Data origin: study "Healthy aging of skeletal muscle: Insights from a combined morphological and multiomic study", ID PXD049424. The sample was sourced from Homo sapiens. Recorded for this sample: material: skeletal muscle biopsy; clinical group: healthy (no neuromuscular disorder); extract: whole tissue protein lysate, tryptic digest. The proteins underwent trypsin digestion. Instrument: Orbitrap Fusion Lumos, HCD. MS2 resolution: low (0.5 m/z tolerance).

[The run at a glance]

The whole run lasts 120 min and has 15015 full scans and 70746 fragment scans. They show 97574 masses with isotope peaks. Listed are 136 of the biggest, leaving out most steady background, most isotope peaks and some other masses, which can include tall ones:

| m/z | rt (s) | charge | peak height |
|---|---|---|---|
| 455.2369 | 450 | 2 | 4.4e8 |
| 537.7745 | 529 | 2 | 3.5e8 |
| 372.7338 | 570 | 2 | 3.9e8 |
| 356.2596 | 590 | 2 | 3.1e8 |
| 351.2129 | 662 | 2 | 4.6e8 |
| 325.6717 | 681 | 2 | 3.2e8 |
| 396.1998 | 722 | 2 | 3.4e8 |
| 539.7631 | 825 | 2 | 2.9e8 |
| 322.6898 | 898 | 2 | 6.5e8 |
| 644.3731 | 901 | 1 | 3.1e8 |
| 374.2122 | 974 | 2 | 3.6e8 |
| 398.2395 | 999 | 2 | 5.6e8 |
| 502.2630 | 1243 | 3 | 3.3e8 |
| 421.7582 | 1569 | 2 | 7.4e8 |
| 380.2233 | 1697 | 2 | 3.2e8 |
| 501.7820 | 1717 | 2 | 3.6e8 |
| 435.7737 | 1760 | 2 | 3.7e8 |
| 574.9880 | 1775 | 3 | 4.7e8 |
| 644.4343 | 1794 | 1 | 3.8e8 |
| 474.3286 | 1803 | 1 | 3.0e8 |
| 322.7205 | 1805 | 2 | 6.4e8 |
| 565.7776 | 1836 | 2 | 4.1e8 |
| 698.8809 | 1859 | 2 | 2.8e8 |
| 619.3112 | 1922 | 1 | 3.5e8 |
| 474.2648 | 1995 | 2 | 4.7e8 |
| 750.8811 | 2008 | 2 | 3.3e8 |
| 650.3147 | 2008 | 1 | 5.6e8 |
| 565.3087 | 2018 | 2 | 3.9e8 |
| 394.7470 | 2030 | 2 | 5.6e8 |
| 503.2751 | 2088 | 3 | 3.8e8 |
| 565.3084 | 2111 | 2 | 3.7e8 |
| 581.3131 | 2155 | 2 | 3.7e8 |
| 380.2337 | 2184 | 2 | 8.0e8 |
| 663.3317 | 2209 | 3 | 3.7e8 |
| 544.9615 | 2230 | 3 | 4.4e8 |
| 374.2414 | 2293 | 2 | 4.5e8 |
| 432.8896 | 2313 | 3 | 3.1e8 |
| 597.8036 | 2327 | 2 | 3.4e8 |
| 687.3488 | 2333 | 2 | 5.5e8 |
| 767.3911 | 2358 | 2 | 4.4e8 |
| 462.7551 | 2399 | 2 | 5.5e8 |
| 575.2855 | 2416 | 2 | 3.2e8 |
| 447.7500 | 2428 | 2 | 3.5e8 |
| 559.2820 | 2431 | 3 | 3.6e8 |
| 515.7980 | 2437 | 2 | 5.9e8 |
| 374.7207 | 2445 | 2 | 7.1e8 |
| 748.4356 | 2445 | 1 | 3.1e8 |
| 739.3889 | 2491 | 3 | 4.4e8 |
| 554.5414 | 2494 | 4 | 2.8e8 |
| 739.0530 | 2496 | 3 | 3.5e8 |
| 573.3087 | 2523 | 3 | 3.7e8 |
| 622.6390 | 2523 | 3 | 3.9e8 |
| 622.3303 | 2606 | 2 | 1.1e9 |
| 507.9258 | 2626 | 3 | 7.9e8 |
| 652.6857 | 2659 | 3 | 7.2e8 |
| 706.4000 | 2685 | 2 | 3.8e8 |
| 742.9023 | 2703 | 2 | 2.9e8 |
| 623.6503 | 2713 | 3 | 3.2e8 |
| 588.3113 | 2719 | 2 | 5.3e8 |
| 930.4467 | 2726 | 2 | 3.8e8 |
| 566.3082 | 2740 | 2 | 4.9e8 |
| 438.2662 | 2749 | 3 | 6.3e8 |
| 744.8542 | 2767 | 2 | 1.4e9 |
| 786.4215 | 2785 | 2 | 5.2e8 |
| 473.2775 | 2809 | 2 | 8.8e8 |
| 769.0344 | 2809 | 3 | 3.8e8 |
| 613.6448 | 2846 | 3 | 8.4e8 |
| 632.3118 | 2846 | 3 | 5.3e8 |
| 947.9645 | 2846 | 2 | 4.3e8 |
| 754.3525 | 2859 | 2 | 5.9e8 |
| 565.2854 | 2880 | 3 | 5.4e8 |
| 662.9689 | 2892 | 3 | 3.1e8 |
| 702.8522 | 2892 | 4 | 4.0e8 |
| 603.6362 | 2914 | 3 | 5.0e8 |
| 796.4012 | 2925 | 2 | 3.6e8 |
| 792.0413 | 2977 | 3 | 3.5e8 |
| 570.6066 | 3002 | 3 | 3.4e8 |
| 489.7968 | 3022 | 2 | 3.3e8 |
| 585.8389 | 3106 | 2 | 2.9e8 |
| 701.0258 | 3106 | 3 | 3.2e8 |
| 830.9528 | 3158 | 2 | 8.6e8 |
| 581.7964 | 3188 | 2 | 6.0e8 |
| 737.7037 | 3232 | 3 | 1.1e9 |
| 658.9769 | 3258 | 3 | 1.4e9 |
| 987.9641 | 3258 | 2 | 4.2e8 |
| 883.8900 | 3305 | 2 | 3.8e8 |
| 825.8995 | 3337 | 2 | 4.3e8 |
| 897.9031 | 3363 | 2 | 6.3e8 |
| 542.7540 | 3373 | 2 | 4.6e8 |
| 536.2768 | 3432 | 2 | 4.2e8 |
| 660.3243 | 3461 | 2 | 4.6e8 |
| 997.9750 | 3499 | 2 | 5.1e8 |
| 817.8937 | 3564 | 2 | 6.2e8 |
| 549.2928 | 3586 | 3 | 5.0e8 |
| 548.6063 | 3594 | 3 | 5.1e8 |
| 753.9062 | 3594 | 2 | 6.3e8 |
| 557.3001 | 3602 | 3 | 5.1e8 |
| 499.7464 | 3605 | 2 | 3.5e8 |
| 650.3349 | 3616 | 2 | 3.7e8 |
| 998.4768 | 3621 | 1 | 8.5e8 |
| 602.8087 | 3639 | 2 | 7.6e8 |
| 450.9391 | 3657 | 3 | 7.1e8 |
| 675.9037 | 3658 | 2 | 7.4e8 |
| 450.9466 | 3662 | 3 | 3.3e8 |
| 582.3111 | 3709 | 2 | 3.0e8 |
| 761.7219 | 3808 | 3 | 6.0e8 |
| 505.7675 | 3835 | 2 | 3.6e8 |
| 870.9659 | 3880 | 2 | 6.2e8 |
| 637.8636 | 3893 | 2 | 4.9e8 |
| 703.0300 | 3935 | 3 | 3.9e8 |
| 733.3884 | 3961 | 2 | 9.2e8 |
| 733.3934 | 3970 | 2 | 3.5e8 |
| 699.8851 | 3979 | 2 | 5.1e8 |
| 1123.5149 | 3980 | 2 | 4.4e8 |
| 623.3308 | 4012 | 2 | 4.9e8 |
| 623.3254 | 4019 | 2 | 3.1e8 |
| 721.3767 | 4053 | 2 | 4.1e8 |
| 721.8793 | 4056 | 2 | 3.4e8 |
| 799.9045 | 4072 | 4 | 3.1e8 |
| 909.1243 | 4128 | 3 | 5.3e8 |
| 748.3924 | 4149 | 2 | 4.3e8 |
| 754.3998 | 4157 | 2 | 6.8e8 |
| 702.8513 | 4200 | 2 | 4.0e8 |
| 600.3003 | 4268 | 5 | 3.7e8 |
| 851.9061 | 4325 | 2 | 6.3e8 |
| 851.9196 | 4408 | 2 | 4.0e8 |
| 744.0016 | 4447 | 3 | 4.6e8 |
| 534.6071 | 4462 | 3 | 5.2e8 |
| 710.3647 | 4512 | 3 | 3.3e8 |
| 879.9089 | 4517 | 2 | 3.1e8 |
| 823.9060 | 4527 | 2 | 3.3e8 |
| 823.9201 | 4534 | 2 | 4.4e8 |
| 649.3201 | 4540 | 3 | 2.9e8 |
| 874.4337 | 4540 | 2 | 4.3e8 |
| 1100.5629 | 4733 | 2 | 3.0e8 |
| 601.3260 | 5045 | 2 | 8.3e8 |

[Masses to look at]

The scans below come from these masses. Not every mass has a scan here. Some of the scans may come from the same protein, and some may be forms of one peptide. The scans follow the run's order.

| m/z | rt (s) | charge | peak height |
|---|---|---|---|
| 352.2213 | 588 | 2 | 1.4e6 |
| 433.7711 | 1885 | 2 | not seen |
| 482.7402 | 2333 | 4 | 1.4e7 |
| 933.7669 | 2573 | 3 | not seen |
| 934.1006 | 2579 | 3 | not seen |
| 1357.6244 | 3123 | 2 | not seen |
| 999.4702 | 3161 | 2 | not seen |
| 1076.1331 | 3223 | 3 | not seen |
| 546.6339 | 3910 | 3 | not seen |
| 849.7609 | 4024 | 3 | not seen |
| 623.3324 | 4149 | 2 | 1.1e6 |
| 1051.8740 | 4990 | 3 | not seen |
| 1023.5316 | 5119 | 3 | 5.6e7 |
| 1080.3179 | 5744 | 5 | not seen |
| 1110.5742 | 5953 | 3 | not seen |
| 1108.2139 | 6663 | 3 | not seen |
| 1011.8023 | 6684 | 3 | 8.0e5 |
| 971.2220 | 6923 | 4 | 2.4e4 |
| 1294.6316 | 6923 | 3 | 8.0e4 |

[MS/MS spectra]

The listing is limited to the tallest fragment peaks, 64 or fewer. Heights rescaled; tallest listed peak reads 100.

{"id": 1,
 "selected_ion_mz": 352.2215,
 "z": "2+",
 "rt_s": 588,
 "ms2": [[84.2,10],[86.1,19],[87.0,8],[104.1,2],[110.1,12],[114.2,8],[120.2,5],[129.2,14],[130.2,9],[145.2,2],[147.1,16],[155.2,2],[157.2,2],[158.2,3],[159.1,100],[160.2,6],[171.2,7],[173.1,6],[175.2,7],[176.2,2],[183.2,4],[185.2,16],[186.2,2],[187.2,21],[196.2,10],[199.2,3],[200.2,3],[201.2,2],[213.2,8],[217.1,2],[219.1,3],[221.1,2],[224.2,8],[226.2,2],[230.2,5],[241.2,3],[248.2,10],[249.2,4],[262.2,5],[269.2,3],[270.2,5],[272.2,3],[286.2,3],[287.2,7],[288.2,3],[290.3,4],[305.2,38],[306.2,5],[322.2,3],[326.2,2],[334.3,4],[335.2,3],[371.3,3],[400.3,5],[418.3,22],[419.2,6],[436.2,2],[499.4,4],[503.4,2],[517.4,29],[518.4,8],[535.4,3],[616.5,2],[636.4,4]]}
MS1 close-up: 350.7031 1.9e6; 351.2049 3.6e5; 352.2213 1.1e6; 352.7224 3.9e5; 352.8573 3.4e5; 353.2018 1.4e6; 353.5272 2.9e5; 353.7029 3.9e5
Best match: SVVIGTK
Conf.: very strong, 99%
From: Perilipin-4 (PLIN4, Q96Q06)
Fragment annotation: 147.1 y(1), 248.2 y(2), 305.2 y(3), 418.3 y(4), 517.4 y(5), 616.5 y(6), 187.2 b(2), 286.2 b(3), 129.2 y(1)-H2O, 230.2 y(2)-H2O, 287.2 y(3)-H2O, 400.3 y(4)-H2O, 499.4 y(5)-H2O, 159.1 a(2), 371.3 a(4), 86.1 imm. L/I, 419.2 y(4) M+1, 518.4 y(5) M+1

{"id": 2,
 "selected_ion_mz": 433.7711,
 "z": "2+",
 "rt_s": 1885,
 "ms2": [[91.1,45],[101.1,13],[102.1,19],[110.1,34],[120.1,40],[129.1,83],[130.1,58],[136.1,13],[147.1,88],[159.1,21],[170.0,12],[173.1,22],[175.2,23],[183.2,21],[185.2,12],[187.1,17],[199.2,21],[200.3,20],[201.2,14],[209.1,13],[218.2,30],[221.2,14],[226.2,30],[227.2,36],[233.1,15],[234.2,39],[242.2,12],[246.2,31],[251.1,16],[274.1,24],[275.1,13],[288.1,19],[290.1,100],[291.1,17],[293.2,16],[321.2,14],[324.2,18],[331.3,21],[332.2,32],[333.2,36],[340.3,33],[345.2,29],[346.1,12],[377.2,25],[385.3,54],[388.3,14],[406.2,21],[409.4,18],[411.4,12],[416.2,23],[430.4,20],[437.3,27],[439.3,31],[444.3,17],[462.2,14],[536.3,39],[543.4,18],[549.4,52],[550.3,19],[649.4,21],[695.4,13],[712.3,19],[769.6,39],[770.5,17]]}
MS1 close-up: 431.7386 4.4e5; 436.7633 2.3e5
Best match: EPLPLAVK
Conf.: moderate, 70%
Close rivals: PELPLAVK (very weak, 25%)
Two adjacent residues could be the other way round.
From: Phospholipid-transporting ATPase ABCA3 (ABCA3, Q99758), if the peptide is right
Fragment annotation, taking the likeliest candidate: 147.1 y(1), 246.2 y(2), 430.4 y(4), 227.2 b(2), 340.3 b(3), 437.3 b(4), 129.1 y(1)-H2O, 209.1 b(2)-H2O, 102.1 a(1), 199.2 a(2)

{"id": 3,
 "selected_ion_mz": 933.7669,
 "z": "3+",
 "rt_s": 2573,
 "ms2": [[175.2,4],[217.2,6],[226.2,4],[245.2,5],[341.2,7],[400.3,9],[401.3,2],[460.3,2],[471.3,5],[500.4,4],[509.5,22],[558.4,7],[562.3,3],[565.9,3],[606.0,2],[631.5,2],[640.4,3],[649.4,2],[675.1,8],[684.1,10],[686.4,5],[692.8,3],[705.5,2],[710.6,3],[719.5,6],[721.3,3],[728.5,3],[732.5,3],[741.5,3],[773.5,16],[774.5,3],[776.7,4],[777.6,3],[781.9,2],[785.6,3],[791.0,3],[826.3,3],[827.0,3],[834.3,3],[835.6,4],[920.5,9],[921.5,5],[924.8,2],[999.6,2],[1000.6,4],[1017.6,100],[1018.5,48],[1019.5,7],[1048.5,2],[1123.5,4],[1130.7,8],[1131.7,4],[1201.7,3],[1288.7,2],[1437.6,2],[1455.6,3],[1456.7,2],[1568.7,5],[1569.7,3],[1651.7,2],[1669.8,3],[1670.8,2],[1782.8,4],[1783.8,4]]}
Best match: VDPQDGEGHLSSDSSSALPFSQSAPQR
Conf.: very strong, 99%
From: Xin actin-binding repeat-containing protein 1 (XIRP1, Q702N8)
Fragment annotation: 175.2 y(1), 400.3 y(3), 471.3 y(4), 558.4 y(5), 686.4 y(6), 773.5 y(7), 920.5 y(8), 1017.6 y(9), 509.5 y(9)^2, 1130.7 y(10), 565.9 y(10)^2, 1201.7 y(11), 1288.7 y(12), 1048.5 b(10), 1669.8 b(17), 835.6 b(17)^2, 1782.8 b(18), 999.6 y(9)-H2O, 1000.6 y(9)-NH3, 791.0 b(16)-H2O^2, 1651.7 b(17)-H2O, 401.3 y(3) M+1, 774.5 y(7) M+1, 921.5 y(8) M+1, 1018.5 y(9) M+1, 1131.7 y(10) M+1, 1670.8 b(17) M+1, 1783.8 b(18) M+1

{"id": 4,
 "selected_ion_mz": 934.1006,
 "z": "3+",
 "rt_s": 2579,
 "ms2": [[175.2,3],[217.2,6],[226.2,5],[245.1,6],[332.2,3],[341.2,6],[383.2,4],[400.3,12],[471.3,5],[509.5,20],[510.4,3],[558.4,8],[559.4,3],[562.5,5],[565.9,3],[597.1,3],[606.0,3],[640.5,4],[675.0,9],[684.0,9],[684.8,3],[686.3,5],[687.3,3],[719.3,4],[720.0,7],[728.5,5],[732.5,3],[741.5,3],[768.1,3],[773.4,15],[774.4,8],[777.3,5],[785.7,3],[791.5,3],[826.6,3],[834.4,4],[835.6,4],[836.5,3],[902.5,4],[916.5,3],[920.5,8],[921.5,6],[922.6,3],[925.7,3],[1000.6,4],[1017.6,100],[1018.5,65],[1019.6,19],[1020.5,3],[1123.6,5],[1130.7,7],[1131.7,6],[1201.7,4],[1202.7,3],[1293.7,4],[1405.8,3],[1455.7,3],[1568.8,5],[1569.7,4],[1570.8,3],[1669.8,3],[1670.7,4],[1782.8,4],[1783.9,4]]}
Best match: VDPQDGEGHLSSDSSSALPFSQSAPQR picked at isotope +1
Conf.: strong, 85%
From: Xin actin-binding repeat-containing protein 1 (XIRP1, Q702N8)
Fragment annotation: 175.2 y(1), 400.3 y(3), 471.3 y(4), 558.4 y(5), 686.3 y(6), 773.4 y(7), 920.5 y(8), 1017.6 y(9), 509.5 y(9)^2, 1130.7 y(10), 565.9 y(10)^2, 1201.7 y(11), 741.5 b(7), 1669.8 b(17), 1782.8 b(18), 383.2 y(3)-NH3, 902.5 y(8)-H2O, 1000.6 y(9)-NH3, 559.4 y(5) M+1, 687.3 y(6) M+1, 774.4 y(7) M+1, 921.5 y(8) M+1, 1018.5 y(9) M+1, 1131.7 y(10) M+1, 1202.7 y(11) M+1, 1783.9 b(18) M+1

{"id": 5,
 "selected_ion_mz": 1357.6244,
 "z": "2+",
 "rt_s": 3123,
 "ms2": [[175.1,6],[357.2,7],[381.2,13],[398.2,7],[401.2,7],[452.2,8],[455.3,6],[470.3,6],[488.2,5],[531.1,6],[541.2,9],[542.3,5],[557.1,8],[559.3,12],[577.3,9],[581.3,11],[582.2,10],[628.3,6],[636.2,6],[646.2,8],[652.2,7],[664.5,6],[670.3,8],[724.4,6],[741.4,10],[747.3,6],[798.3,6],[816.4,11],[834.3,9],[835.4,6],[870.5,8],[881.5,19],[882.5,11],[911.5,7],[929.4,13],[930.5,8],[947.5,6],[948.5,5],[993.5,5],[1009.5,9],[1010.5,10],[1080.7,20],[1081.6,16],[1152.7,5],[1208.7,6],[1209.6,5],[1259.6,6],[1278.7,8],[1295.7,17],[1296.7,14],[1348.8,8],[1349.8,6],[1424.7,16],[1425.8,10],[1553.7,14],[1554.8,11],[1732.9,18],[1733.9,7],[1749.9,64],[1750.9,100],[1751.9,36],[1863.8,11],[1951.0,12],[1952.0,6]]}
Best match: ESDSSASTSLPVEESQAQGNESLFSK
Conf.: strong, 90%
From: Protein phosphatase 1 regulatory subunit 3A (PPP1R3A, Q16821)
Fragment annotation: 381.2 y(3), 581.3 y(5), 881.5 y(8), 1009.5 y(9), 1080.7 y(10), 1208.7 y(11), 1295.7 y(12), 1424.7 y(13), 1553.7 y(14), 1749.9 y(16), 577.3 b(6), 1278.7 y(12)-NH3, 1732.9 y(16)-NH3, 401.2 b(4)-H2O, 488.2 b(5)-H2O, 559.3 b(6)-H2O, 646.2 b(7)-H2O, 747.3 b(8)-H2O, 834.3 b(9)-H2O, 947.5 b(10)-H2O, 636.2 a(7), 1348.8 precursor-H2O^2, 835.4 b(9)-H2O M+1, 882.5 y(8) M+1, 1081.6 y(10) M+1, 1209.6 y(11) M+1, 1296.7 y(12) M+1, 1425.8 y(13) M+1, 1554.8 y(14) M+1, 1733.9 y(16)-NH3 M+1

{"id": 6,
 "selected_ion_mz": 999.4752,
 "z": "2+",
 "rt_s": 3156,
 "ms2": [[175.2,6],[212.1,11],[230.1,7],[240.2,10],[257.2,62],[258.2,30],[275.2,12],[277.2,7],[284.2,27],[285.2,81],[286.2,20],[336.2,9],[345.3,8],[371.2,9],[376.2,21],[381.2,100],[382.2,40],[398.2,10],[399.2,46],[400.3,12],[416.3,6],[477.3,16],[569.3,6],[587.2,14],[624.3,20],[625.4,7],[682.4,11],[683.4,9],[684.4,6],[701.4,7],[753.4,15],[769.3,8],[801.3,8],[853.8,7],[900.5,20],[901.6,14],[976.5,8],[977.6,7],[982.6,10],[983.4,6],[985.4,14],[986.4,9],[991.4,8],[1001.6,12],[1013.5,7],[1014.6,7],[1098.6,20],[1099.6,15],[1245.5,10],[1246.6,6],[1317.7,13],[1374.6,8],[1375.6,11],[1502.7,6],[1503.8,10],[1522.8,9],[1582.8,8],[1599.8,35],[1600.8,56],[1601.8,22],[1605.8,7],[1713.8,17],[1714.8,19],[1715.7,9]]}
Best match: HFNPGESSEIFEFTTQK
Conf.: strong, 90%
From: Voltage-dependent calcium channel gamma-1 subunit (CACNG1, Q06432)
Fragment annotation: 275.2 y(2), 376.2 y(3), 477.3 y(4), 624.3 y(5), 753.4 y(6), 900.5 y(7), 1013.5 y(8), 1502.7 y(13), 1599.8 y(14), 1713.8 y(15), 285.2 b(2), 399.2 b(3), 682.4 b(6), 769.3 b(7), 985.4 b(9), 1098.6 b(10), 1245.5 b(11), 1374.6 b(12), 1582.8 y(14)-NH3, 381.2 b(3)-H2O, 1503.8 b(13)-H2O, 1605.8 b(14)-NH3, 257.2 a(2), 371.2 a(3), 400.3 b(3) M+1, 625.4 y(5) M+1, 901.6 y(7) M+1, 986.4 b(9) M+1, 1099.6 b(10) M+1, 1246.6 b(11) M+1, 1714.8 y(15) M+1

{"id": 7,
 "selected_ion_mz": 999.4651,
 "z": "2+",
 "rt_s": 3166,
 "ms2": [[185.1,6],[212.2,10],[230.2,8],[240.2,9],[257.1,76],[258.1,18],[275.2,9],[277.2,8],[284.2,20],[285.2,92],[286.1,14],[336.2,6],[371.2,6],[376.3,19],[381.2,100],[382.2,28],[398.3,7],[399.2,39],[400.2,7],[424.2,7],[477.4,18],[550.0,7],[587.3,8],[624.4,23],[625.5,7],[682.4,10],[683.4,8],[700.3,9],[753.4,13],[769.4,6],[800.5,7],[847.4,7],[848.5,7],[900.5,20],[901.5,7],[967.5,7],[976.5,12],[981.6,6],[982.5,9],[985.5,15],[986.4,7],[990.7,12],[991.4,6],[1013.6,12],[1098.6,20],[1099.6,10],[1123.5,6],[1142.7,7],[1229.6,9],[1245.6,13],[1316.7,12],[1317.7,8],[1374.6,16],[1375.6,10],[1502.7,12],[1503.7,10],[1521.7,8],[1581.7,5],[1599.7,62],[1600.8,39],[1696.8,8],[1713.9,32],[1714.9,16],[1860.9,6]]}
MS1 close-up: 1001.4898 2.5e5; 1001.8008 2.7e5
Same precursor as scan 6 and at about the same time. Shared peaks include scan 6's y(4), y(5), y(6), y(7), y(8), y(13), y(14) and y(15).
Best match: HFNPGESSEIFEFTTQK
Conf.: very strong, 99%
From: Voltage-dependent calcium channel gamma-1 subunit (CACNG1, Q06432)
Fragment annotation: 275.2 y(2), 376.3 y(3), 477.4 y(4), 624.4 y(5), 753.4 y(6), 900.5 y(7), 1013.6 y(8), 1142.7 y(9), 1229.6 y(10), 1316.7 y(11), 1502.7 y(13), 1599.7 y(14), 800.5 y(14)^2, 1713.9 y(15), 1860.9 y(16), 285.2 b(2), 399.2 b(3), 682.4 b(6), 769.4 b(7), 985.5 b(9), 1098.6 b(10), 550.0 b(10)^2, 1245.6 b(11), 1374.6 b(12), 1521.7 b(13), 1581.7 y(14)-H2O, 1696.8 y(15)-NH3, 381.2 b(3)-H2O, 967.5 b(9)-H2O, 257.1 a(2), 371.2 a(3), 990.7 precursor-H2O^2, 400.2 b(3) M+1, 625.5 y(5) M+1, 901.5 y(7) M+1, 986.4 b(9) M+1, 1099.6 b(10) M+1, 1317.7 y(11) M+1, 1375.6 b(12) M+1, 1600.8 y(14) M+1, 1714.9 y(15) M+1

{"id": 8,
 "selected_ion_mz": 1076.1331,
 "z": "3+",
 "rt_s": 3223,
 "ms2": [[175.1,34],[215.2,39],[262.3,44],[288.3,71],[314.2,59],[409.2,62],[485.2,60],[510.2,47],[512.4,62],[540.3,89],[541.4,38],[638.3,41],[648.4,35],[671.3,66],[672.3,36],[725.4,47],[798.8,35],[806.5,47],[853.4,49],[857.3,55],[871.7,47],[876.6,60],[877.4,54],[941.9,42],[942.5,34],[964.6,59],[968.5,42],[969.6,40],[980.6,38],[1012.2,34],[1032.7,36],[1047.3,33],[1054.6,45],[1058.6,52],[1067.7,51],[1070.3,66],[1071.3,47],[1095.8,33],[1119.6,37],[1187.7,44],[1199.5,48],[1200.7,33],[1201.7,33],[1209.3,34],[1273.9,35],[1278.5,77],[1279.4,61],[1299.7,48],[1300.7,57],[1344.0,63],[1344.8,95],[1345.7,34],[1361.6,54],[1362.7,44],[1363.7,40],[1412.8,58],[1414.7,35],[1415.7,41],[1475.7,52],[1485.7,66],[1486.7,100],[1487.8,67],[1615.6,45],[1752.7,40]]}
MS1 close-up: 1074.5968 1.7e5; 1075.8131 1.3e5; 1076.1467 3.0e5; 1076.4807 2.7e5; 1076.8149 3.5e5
Best match: MTVAHMWFDNQ(+0.98)IHEADTTEDQSGATFDK
Conf.: weak, 50%
Close rivals: MTVAHMWFDN(+0.98)QIHEADTTEDQSGATFDK (very weak, 35%)
These differ only in where the modification sits.
From: Sodium/potassium-transporting ATPase subunit alpha-2 (ATP1A2, P50993)
Fragment annotation, taking the likeliest candidate: 262.3 y(2), 409.2 y(3), 510.2 y(4), 638.3 y(6), 725.4 y(7), 853.4 y(8), 968.5 y(9), 1299.7 y(12), 1414.7 y(13), 1485.7 y(14), 876.6 y(16)^2, 1054.6 y(19)^2, 1278.5 y(22)^2, 1344.0 y(23)^2, 1412.8 y(24)^2, 942.5 y(24)^3, 1032.7 y(27)^3, 540.3 b(5), 671.3 b(6), 857.3 b(7), 1119.6 b(9), 1475.7 b(12), 871.7 b(14)^2, 964.6 b(16)^2, 1187.7 b(20)^2, 1070.3 precursor-H2O^3, 541.4 b(5) M+1, 672.3 b(6) M+1

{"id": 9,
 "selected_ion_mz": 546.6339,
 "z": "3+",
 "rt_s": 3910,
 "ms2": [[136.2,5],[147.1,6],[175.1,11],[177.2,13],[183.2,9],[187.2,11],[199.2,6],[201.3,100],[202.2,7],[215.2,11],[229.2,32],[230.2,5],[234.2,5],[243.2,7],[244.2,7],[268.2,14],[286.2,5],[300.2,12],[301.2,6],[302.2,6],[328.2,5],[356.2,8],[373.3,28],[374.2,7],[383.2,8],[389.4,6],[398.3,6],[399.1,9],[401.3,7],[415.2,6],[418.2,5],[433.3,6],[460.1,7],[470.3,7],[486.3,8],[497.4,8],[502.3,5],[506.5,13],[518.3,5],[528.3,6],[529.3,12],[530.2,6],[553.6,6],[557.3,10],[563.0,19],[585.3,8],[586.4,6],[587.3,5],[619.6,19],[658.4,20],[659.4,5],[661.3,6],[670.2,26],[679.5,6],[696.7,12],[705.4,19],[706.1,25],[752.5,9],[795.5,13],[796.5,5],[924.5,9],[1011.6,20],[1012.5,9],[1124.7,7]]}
Best match: DLATLLSEHTAIPTR
Conf.: very strong, 99%
From: Protein phosphatase 1 regulatory subunit 3A (PPP1R3A, Q16821)
Fragment annotation: 175.1 y(1), 373.3 y(3), 187.2 y(3)^2, 486.3 y(4), 557.3 y(5), 658.4 y(6), 795.5 y(7), 398.3 y(7)^2, 924.5 y(8), 1011.6 y(9), 506.5 y(9)^2, 1124.7 y(10), 563.0 y(10)^2, 619.6 y(11)^2, 670.2 y(12)^2, 705.4 y(13)^2, 229.2 b(2), 300.2 b(3), 401.3 b(4), 356.2 y(3)-NH3, 696.7 y(13)-H2O^2, 383.2 b(4)-H2O, 201.3 a(2) or b(4)^2, 374.2 y(3) M+1, 659.4 y(6) M+1, 796.5 y(7) M+1, 1012.5 y(9) M+1

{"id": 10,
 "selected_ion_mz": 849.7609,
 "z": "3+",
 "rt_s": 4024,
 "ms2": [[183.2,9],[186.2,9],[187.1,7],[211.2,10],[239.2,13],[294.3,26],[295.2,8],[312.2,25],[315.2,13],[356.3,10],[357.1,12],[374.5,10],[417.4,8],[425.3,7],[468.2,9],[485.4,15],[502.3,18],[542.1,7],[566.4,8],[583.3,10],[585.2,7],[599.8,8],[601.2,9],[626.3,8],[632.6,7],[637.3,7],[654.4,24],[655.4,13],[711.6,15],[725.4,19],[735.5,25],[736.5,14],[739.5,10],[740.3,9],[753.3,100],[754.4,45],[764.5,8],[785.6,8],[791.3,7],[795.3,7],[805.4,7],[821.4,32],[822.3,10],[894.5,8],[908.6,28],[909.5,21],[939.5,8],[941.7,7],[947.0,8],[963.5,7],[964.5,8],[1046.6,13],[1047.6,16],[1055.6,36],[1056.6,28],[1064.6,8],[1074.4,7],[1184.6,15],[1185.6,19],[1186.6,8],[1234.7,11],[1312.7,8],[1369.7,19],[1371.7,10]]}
Best match: THTQDAVPLTLGQEFSGYVQQVK picked at isotope +1
Conf.: strong, 85%
From: Fumarate hydratase, mitochondrial (FH, P07954)
Fragment annotation: 502.3 y(4), 764.5 y(6), 821.4 y(7), 908.6 y(8), 1055.6 y(9), 1184.6 y(10), 1312.7 y(11), 1369.7 y(12), 947.0 y(17)^2, 239.2 b(2), 468.2 b(4), 654.4 b(6), 753.3 b(7), 963.5 b(9), 1064.6 b(10), 1234.7 b(12), 356.3 y(3)-H2O, 485.4 y(4)-NH3, 637.3 b(6)-NH3, 735.5 b(7)-H2O, 1046.6 b(10)-H2O, 1047.6 b(10)-NH3, 964.5 b(18)-H2O^2, 211.2 a(2), 312.2 a(3), 725.4 a(7), 583.3 b(5) or y(5)-H2O, 655.4 b(6) M+1, 736.5 b(7)-H2O M+1, 754.4 b(7) M+1, 822.3 y(7) M+1, 1056.6 y(9) M+1

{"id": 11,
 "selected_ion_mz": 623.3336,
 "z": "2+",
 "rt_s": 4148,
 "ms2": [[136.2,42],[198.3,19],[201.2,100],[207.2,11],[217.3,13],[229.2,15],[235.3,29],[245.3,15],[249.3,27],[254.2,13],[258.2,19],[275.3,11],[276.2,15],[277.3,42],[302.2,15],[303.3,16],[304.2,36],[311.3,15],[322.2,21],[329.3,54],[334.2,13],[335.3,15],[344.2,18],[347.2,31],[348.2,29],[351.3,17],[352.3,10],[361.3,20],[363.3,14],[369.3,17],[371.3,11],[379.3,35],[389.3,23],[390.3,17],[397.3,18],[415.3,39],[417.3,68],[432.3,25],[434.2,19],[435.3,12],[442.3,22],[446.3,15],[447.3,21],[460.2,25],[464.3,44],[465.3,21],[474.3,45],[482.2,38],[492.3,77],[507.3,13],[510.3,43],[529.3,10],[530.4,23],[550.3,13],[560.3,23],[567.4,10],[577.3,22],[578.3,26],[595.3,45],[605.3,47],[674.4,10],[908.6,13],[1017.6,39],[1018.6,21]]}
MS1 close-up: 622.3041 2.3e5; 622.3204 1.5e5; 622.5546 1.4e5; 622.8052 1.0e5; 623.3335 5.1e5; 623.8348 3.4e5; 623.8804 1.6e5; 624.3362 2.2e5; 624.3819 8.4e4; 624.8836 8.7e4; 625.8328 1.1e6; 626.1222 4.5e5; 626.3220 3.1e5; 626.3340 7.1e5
Best match: no reliable match

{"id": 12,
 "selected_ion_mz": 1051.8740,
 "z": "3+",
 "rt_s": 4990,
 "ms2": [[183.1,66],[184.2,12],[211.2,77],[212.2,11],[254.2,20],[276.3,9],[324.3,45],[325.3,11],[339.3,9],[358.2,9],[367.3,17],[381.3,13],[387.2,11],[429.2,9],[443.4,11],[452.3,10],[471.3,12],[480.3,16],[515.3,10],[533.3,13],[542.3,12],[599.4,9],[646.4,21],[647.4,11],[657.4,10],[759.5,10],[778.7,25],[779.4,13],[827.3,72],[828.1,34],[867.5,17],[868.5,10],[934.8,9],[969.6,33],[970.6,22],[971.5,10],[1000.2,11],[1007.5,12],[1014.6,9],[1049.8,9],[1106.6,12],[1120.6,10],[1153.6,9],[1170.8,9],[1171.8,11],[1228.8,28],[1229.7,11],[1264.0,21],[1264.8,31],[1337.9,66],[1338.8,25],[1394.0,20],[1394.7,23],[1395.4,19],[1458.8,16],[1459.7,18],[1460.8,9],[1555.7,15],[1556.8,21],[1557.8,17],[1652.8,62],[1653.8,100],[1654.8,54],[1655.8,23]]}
Best match: none found

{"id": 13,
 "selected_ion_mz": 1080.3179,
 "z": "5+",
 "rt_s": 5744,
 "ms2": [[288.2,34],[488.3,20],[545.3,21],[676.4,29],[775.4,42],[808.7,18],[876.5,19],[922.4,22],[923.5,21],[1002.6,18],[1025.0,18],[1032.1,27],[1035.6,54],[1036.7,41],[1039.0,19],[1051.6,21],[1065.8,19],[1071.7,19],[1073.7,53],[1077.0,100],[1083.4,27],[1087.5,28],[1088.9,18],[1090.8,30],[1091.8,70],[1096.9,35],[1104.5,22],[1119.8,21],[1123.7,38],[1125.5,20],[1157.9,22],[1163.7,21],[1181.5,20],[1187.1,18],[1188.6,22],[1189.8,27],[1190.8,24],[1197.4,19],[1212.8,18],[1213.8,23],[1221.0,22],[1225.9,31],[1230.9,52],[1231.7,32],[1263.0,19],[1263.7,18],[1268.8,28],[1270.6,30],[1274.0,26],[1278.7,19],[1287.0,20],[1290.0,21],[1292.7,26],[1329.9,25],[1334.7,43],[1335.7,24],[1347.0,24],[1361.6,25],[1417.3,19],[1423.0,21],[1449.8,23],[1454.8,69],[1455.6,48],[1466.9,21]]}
Best match: not identified

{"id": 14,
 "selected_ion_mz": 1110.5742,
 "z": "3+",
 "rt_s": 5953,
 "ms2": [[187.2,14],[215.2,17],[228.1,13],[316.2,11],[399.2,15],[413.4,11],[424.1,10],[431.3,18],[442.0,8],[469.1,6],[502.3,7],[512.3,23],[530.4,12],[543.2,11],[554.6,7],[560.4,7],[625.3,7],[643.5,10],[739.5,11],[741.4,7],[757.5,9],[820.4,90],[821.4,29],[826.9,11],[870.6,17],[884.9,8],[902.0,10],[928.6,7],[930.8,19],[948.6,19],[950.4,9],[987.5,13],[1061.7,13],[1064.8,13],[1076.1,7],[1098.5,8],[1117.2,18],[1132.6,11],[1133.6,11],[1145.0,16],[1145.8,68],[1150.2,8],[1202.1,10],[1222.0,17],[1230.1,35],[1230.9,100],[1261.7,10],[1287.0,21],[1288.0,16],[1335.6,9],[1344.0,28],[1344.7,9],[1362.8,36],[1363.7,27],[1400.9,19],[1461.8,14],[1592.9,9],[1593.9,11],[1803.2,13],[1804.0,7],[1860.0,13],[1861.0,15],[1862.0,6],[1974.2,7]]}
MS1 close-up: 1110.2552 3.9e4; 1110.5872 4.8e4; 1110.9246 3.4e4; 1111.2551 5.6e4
Best match: unidentified

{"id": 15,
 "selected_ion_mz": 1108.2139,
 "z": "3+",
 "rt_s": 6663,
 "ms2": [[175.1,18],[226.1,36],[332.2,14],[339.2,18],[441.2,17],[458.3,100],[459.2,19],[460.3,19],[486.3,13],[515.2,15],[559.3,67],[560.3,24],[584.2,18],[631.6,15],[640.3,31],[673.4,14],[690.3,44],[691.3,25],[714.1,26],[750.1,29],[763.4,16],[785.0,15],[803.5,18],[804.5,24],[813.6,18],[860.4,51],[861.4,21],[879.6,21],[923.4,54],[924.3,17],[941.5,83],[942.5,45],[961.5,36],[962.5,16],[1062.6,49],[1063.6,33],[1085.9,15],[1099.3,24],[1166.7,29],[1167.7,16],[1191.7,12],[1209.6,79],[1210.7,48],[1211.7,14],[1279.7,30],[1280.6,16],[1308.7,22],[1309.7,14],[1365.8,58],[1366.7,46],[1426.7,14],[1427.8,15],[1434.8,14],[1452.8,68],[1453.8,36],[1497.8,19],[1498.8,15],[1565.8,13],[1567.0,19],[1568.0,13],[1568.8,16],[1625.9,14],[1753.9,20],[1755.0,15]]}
Best match: HPEDVLSYPQLFAAGMLSGVFTTGIMTPGER picked at isotope +1
Conf.: strong, 85%
From: Mitochondrial carnitine/acylcarnitine carrier protein (SLC25A20, O43772)
Fragment annotation: 175.1 y(1), 458.3 y(4), 559.3 y(5), 690.3 y(6), 803.5 y(7), 860.4 y(8), 961.5 y(9), 1062.6 y(10), 1209.6 y(11), 1308.7 y(12), 1365.8 y(13), 1452.8 y(14), 1565.8 y(15), 1753.9 y(17), 941.5 b(8), 1166.7 b(10), 1279.7 b(11), 640.3 b(11)^2, 1426.7 b(12), 714.1 b(12)^2, 1497.8 b(13), 1568.8 b(14), 785.0 b(14)^2, 1625.9 b(15), 813.6 b(15)^2, 441.2 y(4)-NH3, 1434.8 y(14)-H2O, 923.4 b(8)-H2O, 804.5 b(15)-H2O^2, 673.4 b(6)-H2O or y(6)-NH3, 459.2 y(4) M+1, 861.4 y(8) M+1, 924.3 b(8)-H2O M+1, 942.5 b(8) M+1, 962.5 y(9) M+1, 1063.6 y(10) M+1, 1167.7 b(10) M+1, 1210.7 y(11) M+1, 1280.6 b(11) M+1, 1309.7 y(12) M+1, 1366.7 y(13) M+1, 1427.8 b(12) M+1, 1453.8 y(14) M+1, 1498.8 b(13) M+1, 1755.0 y(17) M+1

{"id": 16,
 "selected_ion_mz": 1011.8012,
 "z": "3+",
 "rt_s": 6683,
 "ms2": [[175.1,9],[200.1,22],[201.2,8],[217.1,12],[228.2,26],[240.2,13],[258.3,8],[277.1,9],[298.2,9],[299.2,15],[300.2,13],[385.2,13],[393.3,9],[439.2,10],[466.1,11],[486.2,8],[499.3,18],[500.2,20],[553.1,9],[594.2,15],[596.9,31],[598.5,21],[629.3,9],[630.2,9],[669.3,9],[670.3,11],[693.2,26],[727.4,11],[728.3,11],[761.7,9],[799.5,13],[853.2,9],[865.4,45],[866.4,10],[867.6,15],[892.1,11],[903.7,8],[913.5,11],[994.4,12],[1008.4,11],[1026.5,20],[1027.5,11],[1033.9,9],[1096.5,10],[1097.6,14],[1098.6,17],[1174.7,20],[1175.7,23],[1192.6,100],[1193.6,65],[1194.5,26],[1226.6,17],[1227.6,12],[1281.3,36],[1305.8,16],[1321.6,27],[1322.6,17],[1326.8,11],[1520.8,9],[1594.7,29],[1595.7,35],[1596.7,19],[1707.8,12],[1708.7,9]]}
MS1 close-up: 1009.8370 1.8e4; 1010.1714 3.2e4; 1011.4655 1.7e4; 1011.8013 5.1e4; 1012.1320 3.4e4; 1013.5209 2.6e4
Best match: NLAEAVAEDLAEVLGSEEPTEGDVQC(+57.02)MR picked at isotope +1
Conf.: strong, 90%
From: Xin actin-binding repeat-containing protein 1 (XIRP1, Q702N8)
Fragment annotation: 175.1 y(1), 466.1 y(3), 594.2 y(4), 693.2 y(5), 865.4 y(7), 994.4 y(8), 1192.6 y(10), 596.9 y(10)^2, 1321.6 y(11), 1594.7 y(14), 1707.8 y(15), 228.2 b(2), 299.2 b(3), 499.3 b(5), 669.3 b(7), 913.5 b(9), 1026.5 b(10), 1097.6 b(11), 1226.6 b(12), 200.1 a(2), 866.4 y(7) M+1, 1027.5 b(10) M+1, 1193.6 y(10) M+1, 1227.6 b(12) M+1, 1322.6 y(11) M+1, 1595.7 y(14) M+1, 1708.7 y(15) M+1

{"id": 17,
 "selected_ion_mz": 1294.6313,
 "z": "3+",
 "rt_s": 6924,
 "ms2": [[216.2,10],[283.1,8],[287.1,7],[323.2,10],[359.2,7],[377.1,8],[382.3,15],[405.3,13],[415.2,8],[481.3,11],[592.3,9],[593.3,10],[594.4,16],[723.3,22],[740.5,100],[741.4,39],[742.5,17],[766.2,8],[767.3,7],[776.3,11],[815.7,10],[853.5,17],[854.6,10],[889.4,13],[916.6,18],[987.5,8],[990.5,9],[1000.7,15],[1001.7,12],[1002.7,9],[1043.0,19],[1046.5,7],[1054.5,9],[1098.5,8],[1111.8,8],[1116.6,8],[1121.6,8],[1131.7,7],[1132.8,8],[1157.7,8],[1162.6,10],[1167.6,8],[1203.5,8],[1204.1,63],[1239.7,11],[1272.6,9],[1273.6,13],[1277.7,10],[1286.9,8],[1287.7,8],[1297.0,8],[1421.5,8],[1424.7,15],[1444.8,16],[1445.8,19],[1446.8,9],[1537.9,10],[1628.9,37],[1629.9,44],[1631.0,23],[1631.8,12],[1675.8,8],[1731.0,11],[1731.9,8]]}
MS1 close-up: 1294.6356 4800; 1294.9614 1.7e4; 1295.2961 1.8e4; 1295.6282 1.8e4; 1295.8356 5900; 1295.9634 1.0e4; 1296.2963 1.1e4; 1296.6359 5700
Best match: MLDNFYNFASSFAVSQAQMTPSPSEMFIPANVVLK
Conf.: strong, 90%
From: Protein Hikeshi (HIKESHI, Q53FT3)
Fragment annotation: 359.2 y(3), 740.5 y(7), 853.5 y(8), 1000.7 y(9), 1131.7 y(10), 1444.8 y(13), 1628.9 y(15), 1297.0 y(24)^2, 1116.6 b(9), 1203.5 b(10), 1098.5 b(9)-H2O, 1272.6 b(11)-H2O, 1273.6 b(11)-NH3, 593.3 a(5), 741.4 y(7) M+1, 854.6 y(8) M+1, 1001.7 y(9) M+1, 1629.9 y(15) M+1

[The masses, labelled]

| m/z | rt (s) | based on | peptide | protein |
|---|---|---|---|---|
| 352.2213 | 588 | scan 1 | SVVIGTK | PLIN4 |
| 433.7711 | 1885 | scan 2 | EPLPLAVK (uncertain) | ABCA3, if the peptide is right |
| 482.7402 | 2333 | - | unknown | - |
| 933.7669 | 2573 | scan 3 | VDPQDGEGHLSSDSSSALPFSQSAPQR | XIRP1 |
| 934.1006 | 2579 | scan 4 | VDPQDGEGHLSSDSSSALPFSQSAPQR picked at isotope +1 | XIRP1 |
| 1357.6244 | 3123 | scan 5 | ESDSSASTSLPVEESQAQGNESLFSK | PPP1R3A |
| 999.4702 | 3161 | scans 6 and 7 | HFNPGESSEIFEFTTQK | CACNG1 |
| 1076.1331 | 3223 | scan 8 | MTVAHMWFDNQ(+0.98)IHEADTTEDQSGATFDK (site uncertain) | ATP1A2 |
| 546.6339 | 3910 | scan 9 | DLATLLSEHTAIPTR | PPP1R3A |
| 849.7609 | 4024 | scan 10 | THTQDAVPLTLGQEFSGYVQQVK picked at isotope +1 | FH |
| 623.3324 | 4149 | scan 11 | unknown | - |
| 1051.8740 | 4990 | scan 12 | unknown | - |
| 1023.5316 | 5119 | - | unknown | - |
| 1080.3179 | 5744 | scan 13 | unknown | - |
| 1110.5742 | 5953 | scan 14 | unknown | - |
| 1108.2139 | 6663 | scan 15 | HPEDVLSYPQLFAAGMLSGVFTTGIMTPGER picked at isotope +1 | SLC25A20 |
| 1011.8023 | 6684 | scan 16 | NLAEAVAEDLAEVLGSEEPTEGDVQC(+57.02)MR picked at isotope +1 | XIRP1 |
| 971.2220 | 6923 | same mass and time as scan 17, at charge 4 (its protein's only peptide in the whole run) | MLDNFYNFASSFAVSQAQMTPSPSEMFIPANVVLK | HIKESHI (rests on one peptide) |
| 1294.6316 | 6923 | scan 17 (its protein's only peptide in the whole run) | MLDNFYNFASSFAVSQAQMTPSPSEMFIPANVVLK | HIKESHI (rests on one peptide) |

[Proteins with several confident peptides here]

- Scans 3, 4 and 16: 2 peptides of Xin actin-binding repeat-containing protein 1 (XIRP1, Q702N8). These scans cover residues 68-95 and 405-431 of its 1843 residues.
- Scans 5 and 9: 2 peptides of Protein phosphatase 1 regulatory subunit 3A (PPP1R3A, Q16821). These scans cover residues 561-575 and 1045-1070 of its 1122 residues.